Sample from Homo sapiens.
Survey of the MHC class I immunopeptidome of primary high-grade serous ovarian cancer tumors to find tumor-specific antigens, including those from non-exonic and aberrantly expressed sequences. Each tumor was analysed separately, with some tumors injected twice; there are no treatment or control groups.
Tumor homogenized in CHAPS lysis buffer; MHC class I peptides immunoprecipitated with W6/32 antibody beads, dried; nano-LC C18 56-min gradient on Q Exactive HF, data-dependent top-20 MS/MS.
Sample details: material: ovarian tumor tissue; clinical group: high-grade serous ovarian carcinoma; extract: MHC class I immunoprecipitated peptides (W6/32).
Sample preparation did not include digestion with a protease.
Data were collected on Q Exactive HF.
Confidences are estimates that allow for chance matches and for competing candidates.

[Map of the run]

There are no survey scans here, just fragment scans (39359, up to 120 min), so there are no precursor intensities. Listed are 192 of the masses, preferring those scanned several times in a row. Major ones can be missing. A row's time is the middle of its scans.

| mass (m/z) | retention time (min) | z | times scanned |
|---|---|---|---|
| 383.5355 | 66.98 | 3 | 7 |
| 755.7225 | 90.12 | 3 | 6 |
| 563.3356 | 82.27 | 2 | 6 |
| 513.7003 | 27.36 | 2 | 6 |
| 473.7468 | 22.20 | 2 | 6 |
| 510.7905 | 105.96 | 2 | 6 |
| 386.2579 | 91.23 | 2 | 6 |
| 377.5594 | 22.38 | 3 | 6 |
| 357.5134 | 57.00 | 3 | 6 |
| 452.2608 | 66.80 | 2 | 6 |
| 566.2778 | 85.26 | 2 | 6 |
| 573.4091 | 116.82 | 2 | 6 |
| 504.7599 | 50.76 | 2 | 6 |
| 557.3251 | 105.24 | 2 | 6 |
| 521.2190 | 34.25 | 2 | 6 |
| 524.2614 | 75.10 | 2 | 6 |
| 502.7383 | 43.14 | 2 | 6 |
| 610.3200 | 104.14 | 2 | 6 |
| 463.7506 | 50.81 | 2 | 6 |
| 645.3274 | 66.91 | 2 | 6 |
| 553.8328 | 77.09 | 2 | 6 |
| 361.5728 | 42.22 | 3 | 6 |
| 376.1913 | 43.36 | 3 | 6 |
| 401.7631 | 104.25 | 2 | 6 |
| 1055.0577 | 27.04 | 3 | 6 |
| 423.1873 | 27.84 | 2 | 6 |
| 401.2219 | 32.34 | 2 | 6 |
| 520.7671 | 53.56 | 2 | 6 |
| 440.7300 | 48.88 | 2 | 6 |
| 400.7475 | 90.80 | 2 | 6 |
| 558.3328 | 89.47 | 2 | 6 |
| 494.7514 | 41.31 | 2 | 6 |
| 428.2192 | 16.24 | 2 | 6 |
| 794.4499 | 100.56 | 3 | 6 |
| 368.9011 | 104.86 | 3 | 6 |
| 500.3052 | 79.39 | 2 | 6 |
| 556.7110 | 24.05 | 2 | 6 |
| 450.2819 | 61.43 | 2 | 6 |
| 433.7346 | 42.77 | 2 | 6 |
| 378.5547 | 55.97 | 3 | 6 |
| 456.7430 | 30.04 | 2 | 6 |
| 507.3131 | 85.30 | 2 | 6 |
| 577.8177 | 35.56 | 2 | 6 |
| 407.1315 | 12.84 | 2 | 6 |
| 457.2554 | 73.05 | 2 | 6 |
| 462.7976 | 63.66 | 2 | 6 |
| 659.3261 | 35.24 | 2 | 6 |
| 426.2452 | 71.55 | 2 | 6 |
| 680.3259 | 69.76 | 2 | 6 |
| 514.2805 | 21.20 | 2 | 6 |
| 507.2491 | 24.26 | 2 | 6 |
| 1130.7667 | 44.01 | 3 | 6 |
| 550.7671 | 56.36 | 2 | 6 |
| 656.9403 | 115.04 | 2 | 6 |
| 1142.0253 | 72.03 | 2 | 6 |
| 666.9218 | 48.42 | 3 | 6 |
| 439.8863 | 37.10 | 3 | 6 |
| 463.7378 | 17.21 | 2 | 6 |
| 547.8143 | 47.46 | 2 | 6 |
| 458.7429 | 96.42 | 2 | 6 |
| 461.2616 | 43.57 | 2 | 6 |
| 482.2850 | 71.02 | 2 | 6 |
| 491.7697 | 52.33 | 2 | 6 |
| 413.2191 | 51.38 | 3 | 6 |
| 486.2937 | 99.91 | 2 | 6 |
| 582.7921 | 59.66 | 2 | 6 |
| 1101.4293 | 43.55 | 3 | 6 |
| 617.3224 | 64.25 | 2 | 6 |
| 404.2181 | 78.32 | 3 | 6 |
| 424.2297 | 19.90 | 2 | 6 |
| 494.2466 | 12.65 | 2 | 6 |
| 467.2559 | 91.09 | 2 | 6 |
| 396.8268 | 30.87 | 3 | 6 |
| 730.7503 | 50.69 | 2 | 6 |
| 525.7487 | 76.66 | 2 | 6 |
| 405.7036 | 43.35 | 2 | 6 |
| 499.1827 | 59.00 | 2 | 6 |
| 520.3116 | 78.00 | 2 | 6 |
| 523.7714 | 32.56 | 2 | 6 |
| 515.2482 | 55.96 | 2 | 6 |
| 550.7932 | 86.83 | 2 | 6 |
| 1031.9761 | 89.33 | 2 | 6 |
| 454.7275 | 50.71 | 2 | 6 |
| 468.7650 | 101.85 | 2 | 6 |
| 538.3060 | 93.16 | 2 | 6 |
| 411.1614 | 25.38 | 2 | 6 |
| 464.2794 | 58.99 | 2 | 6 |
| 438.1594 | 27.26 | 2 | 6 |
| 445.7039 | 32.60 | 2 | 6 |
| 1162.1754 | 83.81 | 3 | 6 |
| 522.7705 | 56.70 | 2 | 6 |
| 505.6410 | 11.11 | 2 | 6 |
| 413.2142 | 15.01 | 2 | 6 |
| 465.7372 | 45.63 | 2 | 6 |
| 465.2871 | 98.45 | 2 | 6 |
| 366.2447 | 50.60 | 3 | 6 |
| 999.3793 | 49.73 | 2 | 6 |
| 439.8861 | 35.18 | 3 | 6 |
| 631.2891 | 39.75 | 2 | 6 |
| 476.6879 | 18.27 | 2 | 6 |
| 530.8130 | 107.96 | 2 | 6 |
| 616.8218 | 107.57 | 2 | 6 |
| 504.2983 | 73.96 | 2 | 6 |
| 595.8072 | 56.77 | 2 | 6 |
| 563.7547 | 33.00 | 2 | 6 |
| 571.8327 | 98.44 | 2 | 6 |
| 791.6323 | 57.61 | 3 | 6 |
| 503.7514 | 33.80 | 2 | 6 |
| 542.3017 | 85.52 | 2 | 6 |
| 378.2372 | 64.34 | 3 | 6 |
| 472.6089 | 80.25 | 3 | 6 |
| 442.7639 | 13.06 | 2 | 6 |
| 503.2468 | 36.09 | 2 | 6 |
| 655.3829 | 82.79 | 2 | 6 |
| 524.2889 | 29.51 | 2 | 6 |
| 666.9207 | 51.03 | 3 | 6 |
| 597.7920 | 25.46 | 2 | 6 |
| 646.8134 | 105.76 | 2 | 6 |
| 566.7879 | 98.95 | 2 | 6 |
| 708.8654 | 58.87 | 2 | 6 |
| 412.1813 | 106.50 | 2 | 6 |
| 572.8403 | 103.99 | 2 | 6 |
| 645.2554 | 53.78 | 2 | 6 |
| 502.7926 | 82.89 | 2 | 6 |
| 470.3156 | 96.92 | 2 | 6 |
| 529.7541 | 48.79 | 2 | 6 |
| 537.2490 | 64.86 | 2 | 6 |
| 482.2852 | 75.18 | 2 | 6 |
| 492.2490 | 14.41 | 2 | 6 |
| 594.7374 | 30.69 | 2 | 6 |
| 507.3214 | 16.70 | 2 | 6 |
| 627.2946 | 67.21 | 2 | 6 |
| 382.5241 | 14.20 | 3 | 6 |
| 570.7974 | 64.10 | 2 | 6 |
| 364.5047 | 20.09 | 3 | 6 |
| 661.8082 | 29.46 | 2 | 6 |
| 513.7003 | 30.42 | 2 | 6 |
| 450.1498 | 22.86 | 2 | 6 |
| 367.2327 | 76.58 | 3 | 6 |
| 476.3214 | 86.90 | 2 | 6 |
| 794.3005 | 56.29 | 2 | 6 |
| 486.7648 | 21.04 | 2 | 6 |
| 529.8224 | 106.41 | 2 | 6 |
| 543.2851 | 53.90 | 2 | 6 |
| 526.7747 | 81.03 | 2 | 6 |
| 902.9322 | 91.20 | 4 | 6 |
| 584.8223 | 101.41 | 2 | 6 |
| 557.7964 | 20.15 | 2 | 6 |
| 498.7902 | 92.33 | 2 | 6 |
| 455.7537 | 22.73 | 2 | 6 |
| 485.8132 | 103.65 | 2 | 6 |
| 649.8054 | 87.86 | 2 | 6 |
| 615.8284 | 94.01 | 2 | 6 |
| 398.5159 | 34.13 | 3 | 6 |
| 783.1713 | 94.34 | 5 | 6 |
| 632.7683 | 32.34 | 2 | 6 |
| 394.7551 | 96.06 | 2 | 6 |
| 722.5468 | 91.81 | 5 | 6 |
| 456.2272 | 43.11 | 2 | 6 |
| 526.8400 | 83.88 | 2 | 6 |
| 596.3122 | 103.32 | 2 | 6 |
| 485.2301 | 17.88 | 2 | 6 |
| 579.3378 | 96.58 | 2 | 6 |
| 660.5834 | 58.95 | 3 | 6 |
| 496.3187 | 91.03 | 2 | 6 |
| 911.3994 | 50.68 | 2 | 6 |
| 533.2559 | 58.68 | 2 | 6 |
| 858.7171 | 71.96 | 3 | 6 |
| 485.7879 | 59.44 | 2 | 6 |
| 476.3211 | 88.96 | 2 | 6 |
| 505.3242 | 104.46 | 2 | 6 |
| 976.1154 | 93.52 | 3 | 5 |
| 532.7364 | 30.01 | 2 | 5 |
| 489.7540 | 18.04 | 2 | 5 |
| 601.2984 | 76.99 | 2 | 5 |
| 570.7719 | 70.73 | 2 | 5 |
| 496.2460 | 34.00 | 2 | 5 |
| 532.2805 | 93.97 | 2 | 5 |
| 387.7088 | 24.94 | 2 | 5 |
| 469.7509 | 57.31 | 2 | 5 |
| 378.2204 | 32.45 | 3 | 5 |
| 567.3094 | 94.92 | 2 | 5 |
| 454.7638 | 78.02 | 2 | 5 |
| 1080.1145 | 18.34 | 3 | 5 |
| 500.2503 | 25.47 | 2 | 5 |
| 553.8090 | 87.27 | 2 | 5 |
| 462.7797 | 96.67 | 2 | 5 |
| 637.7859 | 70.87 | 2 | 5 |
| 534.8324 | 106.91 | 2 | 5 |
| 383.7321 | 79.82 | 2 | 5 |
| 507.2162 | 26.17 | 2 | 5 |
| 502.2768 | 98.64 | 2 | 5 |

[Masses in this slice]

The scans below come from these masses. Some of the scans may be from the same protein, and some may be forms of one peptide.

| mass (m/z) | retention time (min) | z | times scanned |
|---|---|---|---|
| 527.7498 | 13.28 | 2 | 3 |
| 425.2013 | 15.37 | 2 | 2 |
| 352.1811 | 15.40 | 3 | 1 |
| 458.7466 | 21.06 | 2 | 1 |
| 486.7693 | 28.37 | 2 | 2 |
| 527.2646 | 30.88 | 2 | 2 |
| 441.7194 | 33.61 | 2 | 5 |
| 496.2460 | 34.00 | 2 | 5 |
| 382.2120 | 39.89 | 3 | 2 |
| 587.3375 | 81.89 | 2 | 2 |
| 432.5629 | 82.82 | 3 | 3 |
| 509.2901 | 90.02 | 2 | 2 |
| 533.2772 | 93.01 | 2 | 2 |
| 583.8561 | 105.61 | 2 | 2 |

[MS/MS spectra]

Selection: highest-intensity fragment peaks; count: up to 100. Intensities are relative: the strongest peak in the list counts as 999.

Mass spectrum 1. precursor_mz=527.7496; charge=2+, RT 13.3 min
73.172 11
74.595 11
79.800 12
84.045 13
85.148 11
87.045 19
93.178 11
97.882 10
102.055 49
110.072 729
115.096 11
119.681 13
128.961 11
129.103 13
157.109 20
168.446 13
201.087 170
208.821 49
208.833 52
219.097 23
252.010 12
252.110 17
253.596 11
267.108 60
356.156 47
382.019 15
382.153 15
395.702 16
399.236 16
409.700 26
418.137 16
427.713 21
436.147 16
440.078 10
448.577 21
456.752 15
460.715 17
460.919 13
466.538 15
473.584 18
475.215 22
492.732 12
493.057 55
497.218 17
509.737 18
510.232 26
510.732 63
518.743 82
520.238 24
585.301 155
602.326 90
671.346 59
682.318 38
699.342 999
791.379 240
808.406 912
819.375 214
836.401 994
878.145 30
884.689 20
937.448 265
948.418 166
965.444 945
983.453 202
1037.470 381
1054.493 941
Leading candidate: REIGENHEA (confidence 0.99)
Protein: Spatacsin (SPG11, Q96JI7)
Ions assigned: 219.097 y2 +EA; 356.156 y3 +H; 399.236 b3 +REI; 585.301 b5 +GE; 699.342 b6 +N; 836.401 b7 +H; 965.444 b8 +E; 201.087 y2-18; 682.318 b6-17; 819.375 b7-17; 409.700 b7-18(2+); 948.418 b8-17; 671.346 a6; 808.406 a7; 937.448 a8; 518.743 prec-18(2+); 1054.493 prec; 252.110 int NH; 267.108 int HE; 84.045 Imm-E-18; 102.055 Imm-E; 110.072 Imm-H

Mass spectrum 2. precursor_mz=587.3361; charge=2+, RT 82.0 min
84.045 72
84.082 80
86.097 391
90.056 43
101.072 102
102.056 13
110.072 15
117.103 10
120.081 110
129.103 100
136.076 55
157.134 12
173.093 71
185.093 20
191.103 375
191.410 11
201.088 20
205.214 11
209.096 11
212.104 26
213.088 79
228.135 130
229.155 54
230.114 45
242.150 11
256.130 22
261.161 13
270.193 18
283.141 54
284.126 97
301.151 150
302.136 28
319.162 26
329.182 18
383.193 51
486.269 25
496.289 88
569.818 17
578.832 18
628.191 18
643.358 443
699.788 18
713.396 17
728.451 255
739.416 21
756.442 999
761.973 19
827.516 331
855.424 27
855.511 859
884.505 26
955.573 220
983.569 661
Leading candidate: RLPEFIVQTA (confidence 0.99)
Protein: Protein LDOC1 (LDOC1, O95751)
Ions assigned: 90.056 y1 +A; 191.103 y2 +T; 319.162 y3 +Q; 270.193 b2 +RL; 496.289 b4 +PE; 643.358 b5 +F; 756.442 b6 +I; 855.511 b7 +V; 983.569 b8 +Q; 173.093 y2-18; 301.151 y3-18; 302.136 y3-17; 739.416 b6-17; 728.451 a6; 827.516 a7; 955.573 a8; 212.104 int QT-18; 228.135 int VQ; 230.114 int QT; 261.161 int FI; 329.182 int VQT; 84.045 Imm-E-18; 86.097 Imm-L/I; 101.072 Imm-Q; 102.056 Imm-E; 120.081 Imm-F

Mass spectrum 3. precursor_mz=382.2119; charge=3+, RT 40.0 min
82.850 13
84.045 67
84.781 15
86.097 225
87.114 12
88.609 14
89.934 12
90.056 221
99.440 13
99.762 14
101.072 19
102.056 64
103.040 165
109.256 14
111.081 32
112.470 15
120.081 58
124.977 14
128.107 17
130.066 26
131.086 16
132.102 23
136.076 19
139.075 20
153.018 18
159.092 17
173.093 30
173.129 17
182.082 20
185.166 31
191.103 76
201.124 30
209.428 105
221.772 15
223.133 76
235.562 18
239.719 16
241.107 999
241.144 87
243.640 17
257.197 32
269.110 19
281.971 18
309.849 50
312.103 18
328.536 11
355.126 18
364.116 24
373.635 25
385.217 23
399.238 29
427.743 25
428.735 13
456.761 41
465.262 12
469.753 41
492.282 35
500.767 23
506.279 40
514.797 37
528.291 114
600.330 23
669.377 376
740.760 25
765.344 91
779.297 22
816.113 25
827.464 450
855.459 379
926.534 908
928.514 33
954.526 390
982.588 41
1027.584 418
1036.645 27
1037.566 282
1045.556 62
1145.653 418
Leading candidate: VERQRWVTA (confidence 0.99)
Protein: Oxysterol-binding protein 1 (OSBP, P22059)
Ions assigned: 90.056 y1 +A; 191.103 y2 +T; 1045.556 y8; 385.217 b3 +VER; 669.377 b5 +QR; 855.459 b6 +W; 954.526 b7 +V; 528.291 b8(2+) +T; 173.093 y2-18; 1037.566 b8-18; 201.124 a2; 827.464 a6; 926.534 a7; 84.045 Imm-E-18; 101.072 Imm-Q; 102.056 Imm-E; 159.092 Imm-W

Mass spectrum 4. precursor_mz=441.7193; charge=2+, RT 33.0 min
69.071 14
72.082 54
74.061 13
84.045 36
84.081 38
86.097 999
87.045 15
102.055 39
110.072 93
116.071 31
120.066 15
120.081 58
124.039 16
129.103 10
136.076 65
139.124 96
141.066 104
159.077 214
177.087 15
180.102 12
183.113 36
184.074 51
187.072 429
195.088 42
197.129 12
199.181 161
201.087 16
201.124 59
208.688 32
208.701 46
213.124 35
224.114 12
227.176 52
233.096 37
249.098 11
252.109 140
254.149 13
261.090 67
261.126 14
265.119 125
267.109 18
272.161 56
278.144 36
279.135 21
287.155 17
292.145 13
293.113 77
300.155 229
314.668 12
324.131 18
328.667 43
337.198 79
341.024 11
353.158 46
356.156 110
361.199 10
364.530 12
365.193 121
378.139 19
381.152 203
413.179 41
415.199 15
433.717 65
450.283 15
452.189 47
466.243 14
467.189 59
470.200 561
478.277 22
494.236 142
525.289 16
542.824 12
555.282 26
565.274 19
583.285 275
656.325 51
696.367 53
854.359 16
Leading candidate: GEIIGGHEA (confidence 0.99)
Protein: Granzyme B (GZMB, P10144)
Ions assigned: 356.156 y3 +HEA; 413.179 y4 +G; 470.200 y5 +G; 583.285 y6 +I; 292.145 y6(2+); 696.367 y7 +I; 187.072 b2 +GE; 300.155 b3 +I; 201.087 y2-18; 452.189 y5-18; 565.274 y6-18; 159.077 a2; 272.161 a3; 195.088 int GH; 199.181 int II-28; 227.176 int II; 249.098 int HE-18; 252.109 int GGH; 267.109 int HE; 324.131 int GHE; 365.193 int IGGH; 381.152 int GGHE; 84.045 Imm-E-18; 86.097 Imm-L/I; 102.055 Imm-E; 110.072 Imm-H

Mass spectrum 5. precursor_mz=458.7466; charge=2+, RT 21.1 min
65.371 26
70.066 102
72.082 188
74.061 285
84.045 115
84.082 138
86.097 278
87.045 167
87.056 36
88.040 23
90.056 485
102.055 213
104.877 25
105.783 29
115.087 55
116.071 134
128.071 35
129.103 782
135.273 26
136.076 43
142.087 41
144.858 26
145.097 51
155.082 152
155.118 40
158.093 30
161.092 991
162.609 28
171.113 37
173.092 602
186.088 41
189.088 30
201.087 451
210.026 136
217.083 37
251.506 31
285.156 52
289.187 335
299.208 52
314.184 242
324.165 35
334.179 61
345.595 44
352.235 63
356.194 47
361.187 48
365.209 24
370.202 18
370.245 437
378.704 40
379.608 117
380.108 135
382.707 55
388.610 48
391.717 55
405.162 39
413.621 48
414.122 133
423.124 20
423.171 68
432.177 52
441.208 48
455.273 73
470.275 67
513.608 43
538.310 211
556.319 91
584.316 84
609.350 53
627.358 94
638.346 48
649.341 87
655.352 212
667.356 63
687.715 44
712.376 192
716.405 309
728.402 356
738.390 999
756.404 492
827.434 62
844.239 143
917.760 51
Leading candidate: AELRNATAA (confidence 0.98)
Protein: Runt-related transcription factor 1 (RUNX1, Q01196)
Ions assigned: 90.056 y1 +A; 161.092 y2 +A; 716.405 y7; 201.087 b2 +AE; 470.275 b4 +LR; 584.316 b5 +N; 655.352 b6 +A; 756.404 b7 +T; 378.704 b7(2+); 827.434 b8 +A; 738.390 b7-18; 173.092 a2; 556.319 a5; 627.358 a6; 728.402 a7; 158.093 int NA-28; 186.088 int NA; 455.273 int LRNA; 74.061 Imm-T; 84.045 Imm-E-18; 86.097 Imm-L/I; 87.056 Imm-N; 102.055 Imm-E

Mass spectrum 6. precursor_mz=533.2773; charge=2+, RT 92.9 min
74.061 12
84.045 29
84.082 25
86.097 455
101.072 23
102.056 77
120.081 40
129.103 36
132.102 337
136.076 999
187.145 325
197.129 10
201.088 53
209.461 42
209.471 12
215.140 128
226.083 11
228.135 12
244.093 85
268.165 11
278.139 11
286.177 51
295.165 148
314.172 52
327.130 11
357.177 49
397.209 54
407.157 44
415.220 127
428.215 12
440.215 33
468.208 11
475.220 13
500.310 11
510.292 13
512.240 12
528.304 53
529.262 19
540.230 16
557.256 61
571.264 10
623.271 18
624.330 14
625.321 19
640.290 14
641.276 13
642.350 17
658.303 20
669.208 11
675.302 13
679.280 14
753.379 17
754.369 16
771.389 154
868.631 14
Leading candidate: TLAEINEYL (confidence 0.99)
Protein: Forkhead box protein Q1 (FOXQ1, Q9C009)
Ions assigned: 132.102 y1 +L; 295.165 y2 +Y; 215.140 b2 +TL; 286.177 b3 +A; 415.220 b4 +E; 528.304 b5 +I; 642.350 b6 +N; 771.389 b7 +E; 197.129 b2-18; 268.165 b3-18; 397.209 b4-18; 510.292 b5-18; 624.330 b6-18; 625.321 b6-17; 753.379 b7-18; 754.369 b7-17; 74.061 a1; 187.145 a2; 500.310 a5; 201.088 int AE; 226.083 int NE-18; 228.135 int IN; 244.093 int NE; 314.172 int LAE; 357.177 int EIN; 407.157 int NEY; 428.215 int AEIN; 84.045 Imm-E-18; 86.097 Imm-L/I; 102.056 Imm-E; 136.076 Imm-Y

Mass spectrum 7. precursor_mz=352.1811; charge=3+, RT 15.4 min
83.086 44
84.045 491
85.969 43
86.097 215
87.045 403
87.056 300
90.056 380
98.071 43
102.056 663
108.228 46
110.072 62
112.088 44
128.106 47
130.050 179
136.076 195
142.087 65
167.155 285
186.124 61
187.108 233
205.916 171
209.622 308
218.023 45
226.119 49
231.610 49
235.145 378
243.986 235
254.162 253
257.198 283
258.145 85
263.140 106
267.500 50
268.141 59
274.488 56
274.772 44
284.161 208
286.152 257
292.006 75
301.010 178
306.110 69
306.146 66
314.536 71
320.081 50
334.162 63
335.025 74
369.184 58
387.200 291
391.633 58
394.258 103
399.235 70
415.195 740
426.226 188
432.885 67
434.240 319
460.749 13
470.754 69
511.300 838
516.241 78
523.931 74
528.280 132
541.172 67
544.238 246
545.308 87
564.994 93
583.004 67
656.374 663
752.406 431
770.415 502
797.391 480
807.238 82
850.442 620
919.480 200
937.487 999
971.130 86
Leading candidate: EERERAPPA (confidence 0.75) / EREERAPPA (confidence 0.20)
These differ by one swap of neighbours.
Protein: Protein FAM171A2 (FAM171A2, A8MVW0), if the peptide is right
Ions assigned (best match): 90.056 y1 +A; 187.108 y2 +P; 284.161 y3 +P; 511.300 y5 +RA; 415.195 b3 +EER; 544.238 b4 +E; 102.056 a1; 387.200 a3; 516.241 a4; 84.045 Imm-E-18; 112.088 Imm-R-17

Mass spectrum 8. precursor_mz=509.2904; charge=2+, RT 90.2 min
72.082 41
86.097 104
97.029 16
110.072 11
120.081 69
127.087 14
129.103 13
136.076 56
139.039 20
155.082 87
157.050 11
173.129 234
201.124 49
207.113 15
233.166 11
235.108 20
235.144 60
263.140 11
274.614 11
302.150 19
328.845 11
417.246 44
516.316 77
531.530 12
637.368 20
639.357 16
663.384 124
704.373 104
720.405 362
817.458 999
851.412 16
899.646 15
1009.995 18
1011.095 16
Leading candidate: SIPGFVERL (confidence 0.99)
Protein: Short transient receptor potential channel 4-associated protein (TRPC4AP, Q8TEL6)
Ions assigned: 417.246 y3 +ERL; 516.316 y4 +V; 663.384 y5 +F; 720.405 y6 +G; 817.458 y7 +P; 201.124 b2 +SI; 173.129 a2; 127.087 int PG-28; 155.082 int PG; 302.150 int PGF; 72.082 Imm-V; 86.097 Imm-L/I; 120.081 Imm-F

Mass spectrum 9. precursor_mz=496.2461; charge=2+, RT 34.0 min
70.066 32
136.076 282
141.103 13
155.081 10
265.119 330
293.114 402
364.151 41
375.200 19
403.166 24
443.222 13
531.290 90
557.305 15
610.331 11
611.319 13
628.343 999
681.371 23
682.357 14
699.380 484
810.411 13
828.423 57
Leading candidate: YEAPGVREA (confidence 0.99)
Protein: Pre-mRNA-splicing factor SPF27 (BCAS2, O75934)
Ions assigned: 375.200 y3 +REA; 531.290 y5 +GV; 628.343 y6 +P; 699.380 y7 +A; 828.423 y8 +E; 293.114 b2 +YE; 364.151 b3 +A; 610.331 y6-18; 611.319 y6-17; 681.371 y7-18; 682.357 y7-17; 810.411 y8-18; 265.119 a2; 155.081 int PG; 70.066 Imm-P; 136.076 Imm-Y

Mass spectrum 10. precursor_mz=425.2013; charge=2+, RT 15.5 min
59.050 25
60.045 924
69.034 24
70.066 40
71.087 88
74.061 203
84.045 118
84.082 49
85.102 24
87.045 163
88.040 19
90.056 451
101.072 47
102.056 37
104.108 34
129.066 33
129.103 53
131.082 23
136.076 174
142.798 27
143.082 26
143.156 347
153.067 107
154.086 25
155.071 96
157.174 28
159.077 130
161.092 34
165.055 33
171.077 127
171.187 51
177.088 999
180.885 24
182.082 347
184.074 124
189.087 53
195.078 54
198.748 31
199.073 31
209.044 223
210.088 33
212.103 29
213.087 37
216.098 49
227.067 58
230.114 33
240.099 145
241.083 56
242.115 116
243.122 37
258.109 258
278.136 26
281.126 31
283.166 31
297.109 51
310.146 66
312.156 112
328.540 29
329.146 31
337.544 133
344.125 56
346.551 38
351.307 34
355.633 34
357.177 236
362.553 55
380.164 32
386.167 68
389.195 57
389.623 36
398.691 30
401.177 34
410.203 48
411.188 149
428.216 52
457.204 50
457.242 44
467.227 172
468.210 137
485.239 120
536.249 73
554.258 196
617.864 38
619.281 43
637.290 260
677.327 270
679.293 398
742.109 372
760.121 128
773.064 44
Leading candidate: QEVAGSTSA (confidence 0.99)
Protein: UPF0688 protein C1orf174 (C1orf174, Q8IYL3)
Ions assigned: 90.056 y1 +A; 177.088 y2 +S; 278.136 y3 +T; 258.109 b2 +QE; 357.177 b3 +V; 428.216 b4 +A; 485.239 b5 +G; 159.077 y2-18; 240.099 b2-18; 241.083 b2-17; 410.203 b4-18; 411.188 b4-17; 467.227 b5-18; 468.210 b5-17; 554.258 b6-18; 101.072 a1; 230.114 a2; 457.242 a5; 216.098 int AGS; 60.045 Imm-S; 74.061 Imm-T; 84.045 Imm-E-18; 102.056 Imm-E

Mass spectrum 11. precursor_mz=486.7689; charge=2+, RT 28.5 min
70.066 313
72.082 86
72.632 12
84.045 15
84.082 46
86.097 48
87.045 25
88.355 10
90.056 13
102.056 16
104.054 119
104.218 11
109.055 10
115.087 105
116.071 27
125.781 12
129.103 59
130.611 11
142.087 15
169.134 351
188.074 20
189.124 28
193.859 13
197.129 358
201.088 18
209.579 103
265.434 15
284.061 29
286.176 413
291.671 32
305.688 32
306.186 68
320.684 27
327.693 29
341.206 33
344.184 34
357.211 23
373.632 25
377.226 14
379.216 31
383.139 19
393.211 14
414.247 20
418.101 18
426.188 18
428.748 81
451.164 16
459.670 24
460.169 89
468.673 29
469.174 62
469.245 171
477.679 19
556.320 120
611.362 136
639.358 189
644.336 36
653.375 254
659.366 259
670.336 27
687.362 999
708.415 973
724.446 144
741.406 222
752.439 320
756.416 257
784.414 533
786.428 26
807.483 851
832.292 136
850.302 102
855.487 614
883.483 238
Leading candidate: REKAAMPVA (confidence 0.98)
Protein: 2-hydroxyacyl-CoA lyase 2 (ILVBL, A1L0T0)
Ions assigned: 90.056 y1 +A; 189.124 y2 +V; 286.176 y3 +P; 414.247 b3 +REK; 556.320 b5 +AA; 687.362 b6 +M; 344.184 b6(2+); 784.414 b7 +P; 883.483 b8 +V; 670.336 b6-17; 659.366 a6; 756.416 a7; 855.487 a8; 70.066 Imm-P; 72.082 Imm-V; 84.045 Imm-E-18; 84.082 Imm-K-17; 102.056 Imm-E; 104.054 Imm-M

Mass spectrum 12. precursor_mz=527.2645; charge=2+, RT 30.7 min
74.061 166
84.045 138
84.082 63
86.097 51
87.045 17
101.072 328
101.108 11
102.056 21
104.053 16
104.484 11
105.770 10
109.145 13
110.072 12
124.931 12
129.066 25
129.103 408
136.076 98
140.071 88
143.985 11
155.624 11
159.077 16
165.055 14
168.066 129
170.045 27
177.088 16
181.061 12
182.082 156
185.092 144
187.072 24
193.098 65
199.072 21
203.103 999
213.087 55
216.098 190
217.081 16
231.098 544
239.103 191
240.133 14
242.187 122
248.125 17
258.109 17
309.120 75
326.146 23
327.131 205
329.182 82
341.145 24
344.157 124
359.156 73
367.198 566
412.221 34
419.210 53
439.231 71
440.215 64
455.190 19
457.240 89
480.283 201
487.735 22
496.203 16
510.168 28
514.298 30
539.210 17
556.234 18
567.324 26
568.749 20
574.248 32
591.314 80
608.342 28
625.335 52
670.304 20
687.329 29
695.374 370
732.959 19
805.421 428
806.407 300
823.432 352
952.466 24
Leading candidate: TEQSQIKGY (confidence 0.99)
Protein: Gamma-secretase subunit PEN-2 (PSENEN, Q9NZ42)
Ions assigned: 182.082 y1 +Y; 239.103 y2 +G; 367.198 y3 +K; 480.283 y4 +I; 608.342 y5 +Q; 695.374 y6 +S; 823.432 y7 +Q; 412.221 y7(2+); 231.098 b2 +TE; 359.156 b3 +Q; 574.248 b5 +SQ; 687.329 b6 +I; 591.314 y5-17; 805.421 y7-18; 806.407 y7-17; 213.087 b2-18; 341.145 b3-18; 556.234 b5-18; 670.304 b6-17; 74.061 a1; 203.103 a2; 216.098 int QS; 242.187 int IK; 258.109 int EQ; 326.146 int QSQ-18; 329.182 int SQI; 344.157 int QSQ; 457.240 int QSQI; 84.045 Imm-E-18; 84.082 Imm-K-17; 86.097 Imm-L/I; 101.072 Imm-Q; 101.108 Imm-K; 102.056 Imm-E; 136.076 Imm-Y

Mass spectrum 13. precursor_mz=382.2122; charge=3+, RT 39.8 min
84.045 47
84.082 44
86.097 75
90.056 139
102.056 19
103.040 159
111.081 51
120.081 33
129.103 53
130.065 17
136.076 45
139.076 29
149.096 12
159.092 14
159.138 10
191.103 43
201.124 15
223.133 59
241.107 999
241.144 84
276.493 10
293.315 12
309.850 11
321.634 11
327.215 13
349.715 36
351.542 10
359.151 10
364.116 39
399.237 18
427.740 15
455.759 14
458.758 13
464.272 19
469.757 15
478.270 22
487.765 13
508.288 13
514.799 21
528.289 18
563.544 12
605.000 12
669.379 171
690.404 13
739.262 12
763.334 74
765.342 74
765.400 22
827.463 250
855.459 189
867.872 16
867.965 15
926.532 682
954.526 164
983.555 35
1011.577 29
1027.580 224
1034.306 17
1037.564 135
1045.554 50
The same precursor as scan 3 and at about the same time. Shared peaks include that scan's b5, b6, b7, b8(2+), y1, y2 and y8.
Leading candidate: VERQRWVTA (confidence 0.99)
Protein: Oxysterol-binding protein 1 (OSBP, P22059)
Ions assigned: 90.056 y1 +A; 191.103 y2 +T; 458.758 y7(2+); 1045.554 y8 +E; 669.379 b5; 855.459 b6 +W; 954.526 b7 +V; 528.289 b8(2+) +T; 1037.564 b8-18; 201.124 a2; 827.463 a6; 926.532 a7; 84.045 Imm-E-18; 102.056 Imm-E; 159.092 Imm-W

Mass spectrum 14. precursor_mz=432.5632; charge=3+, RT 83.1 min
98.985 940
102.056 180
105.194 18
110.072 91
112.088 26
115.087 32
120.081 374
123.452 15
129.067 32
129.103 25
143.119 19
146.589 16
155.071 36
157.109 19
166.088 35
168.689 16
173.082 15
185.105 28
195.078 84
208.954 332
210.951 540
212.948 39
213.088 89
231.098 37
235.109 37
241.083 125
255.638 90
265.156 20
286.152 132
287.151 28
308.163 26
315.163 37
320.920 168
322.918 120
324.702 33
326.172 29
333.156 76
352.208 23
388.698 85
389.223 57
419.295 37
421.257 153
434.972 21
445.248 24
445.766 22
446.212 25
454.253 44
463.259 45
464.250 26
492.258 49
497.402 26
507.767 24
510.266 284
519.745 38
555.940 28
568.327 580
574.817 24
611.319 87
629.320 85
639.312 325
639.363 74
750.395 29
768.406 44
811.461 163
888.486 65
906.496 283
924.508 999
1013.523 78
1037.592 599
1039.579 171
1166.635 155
Leading candidate: EEIREAFRVF (confidence 0.99)
Protein: Calmodulin-1 (CALM1, P0DP23) (or a close relative)
Ions assigned: 166.088 y1 +F; 265.156 y2 +V; 421.257 y3 +R; 568.327 y4 +F; 639.363 y5 +A; 768.406 y6 +E; 924.508 y7 +R; 1037.592 y8 +I; 1166.635 y9 +E; 750.395 y6-18; 906.496 y7-18; 574.817 y9-18(2+); 241.083 b2-18; 510.266 b4-18; 255.638 b4-18(2+); 639.312 b5-18; 1013.523 b8-18; 102.056 a1; 231.098 a2; 286.152 int RE; 112.088 Imm-R-17; 120.081 Imm-F

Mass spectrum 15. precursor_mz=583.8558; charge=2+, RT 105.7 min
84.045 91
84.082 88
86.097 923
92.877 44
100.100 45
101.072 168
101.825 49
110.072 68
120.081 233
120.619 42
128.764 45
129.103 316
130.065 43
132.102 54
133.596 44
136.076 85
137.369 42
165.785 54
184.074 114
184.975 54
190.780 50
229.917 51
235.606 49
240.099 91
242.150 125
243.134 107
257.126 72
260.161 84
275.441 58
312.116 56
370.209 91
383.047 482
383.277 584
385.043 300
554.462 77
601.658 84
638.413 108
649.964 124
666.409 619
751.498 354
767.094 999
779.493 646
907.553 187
Leading candidate: RIIPWIQQL (confidence 0.99)
Protein: Mediator of RNA polymerase II transcription subunit 14 (MED14, O60244)
Ions assigned: 132.102 y1 +L; 260.161 y2 +Q; 383.277 b3 +RII; 666.409 b5 +PW; 779.493 b6 +I; 907.553 b7 +Q; 242.150 y2-18; 243.134 y2-17; 370.209 y3-18; 638.413 a5; 751.498 a6; 257.126 int QQ; 84.045 Imm-Q-17; 86.097 Imm-L/I; 101.072 Imm-Q

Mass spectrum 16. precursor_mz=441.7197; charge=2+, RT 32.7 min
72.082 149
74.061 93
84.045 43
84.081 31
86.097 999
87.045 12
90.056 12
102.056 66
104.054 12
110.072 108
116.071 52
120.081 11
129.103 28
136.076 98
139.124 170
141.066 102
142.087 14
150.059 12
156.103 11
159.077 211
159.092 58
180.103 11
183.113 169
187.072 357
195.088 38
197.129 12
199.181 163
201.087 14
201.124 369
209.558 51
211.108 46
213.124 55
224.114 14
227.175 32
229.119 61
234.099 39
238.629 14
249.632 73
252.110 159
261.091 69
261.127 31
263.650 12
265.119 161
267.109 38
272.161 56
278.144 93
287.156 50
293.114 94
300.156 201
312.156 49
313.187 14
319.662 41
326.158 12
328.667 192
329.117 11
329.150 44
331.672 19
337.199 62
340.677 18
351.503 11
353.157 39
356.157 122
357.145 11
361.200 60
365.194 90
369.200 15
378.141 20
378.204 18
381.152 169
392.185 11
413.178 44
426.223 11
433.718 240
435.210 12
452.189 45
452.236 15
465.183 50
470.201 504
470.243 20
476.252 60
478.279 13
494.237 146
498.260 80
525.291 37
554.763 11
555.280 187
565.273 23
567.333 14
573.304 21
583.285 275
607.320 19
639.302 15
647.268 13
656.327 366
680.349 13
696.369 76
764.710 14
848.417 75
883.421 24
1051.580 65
The same precursor as scan 4 and at about the same time. Shared peaks include scan 4's b2, b3, y3, y4, y5, y6 and y7.
Leading candidate: GEIIGGHEA (confidence 0.99)
Protein: Granzyme B (GZMB, P10144)
Ions assigned: 90.056 y1 +A; 356.157 y3 +HE; 413.178 y4 +G; 470.201 y5 +G; 583.285 y6 +I; 696.369 y7 +I; 187.072 b2 +GE; 300.156 b3 +I; 201.087 y2-18; 452.189 y5-18; 565.273 y6-18; 159.077 a2; 272.161 a3; 252.110 int GGH; 365.194 int IGGH; 381.152 int GGHE; 84.045 Imm-E-18; 86.097 Imm-L/I; 102.056 Imm-E; 110.072 Imm-H

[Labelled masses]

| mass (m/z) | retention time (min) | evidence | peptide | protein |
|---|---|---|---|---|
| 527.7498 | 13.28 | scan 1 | REIGENHEA | SPG11 |
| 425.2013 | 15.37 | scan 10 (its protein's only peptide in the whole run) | QEVAGSTSA | C1orf174 (rests on one peptide) |
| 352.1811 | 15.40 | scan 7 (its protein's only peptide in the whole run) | EERERAPPA (uncertain) | FAM171A2, if the peptide is right (rests on one peptide) |
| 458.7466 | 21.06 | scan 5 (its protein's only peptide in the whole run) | AELRNATAA | RUNX1 (rests on one peptide) |
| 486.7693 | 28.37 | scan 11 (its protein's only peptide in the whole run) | REKAAMPVA | ILVBL (rests on one peptide) |
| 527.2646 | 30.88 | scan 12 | TEQSQIKGY | PSENEN |
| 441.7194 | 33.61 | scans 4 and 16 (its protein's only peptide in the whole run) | GEIIGGHEA | GZMB (rests on one peptide) |
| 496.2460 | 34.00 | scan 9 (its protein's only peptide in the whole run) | YEAPGVREA | BCAS2 (rests on one peptide) |
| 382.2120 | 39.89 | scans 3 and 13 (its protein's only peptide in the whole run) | VERQRWVTA | OSBP (rests on one peptide) |
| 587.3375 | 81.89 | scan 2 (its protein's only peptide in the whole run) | RLPEFIVQTA | LDOC1 (rests on one peptide) |
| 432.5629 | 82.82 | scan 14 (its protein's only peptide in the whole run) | EEIREAFRVF | CALM1 (or a close relative) (rests on one peptide) |
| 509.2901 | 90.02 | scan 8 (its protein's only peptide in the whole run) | SIPGFVERL | TRPC4AP (rests on one peptide) |
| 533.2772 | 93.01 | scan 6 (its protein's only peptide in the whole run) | TLAEINEYL | FOXQ1 (rests on one peptide) |
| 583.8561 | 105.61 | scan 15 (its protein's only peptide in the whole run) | RIIPWIQQL | MED14 (rests on one peptide) |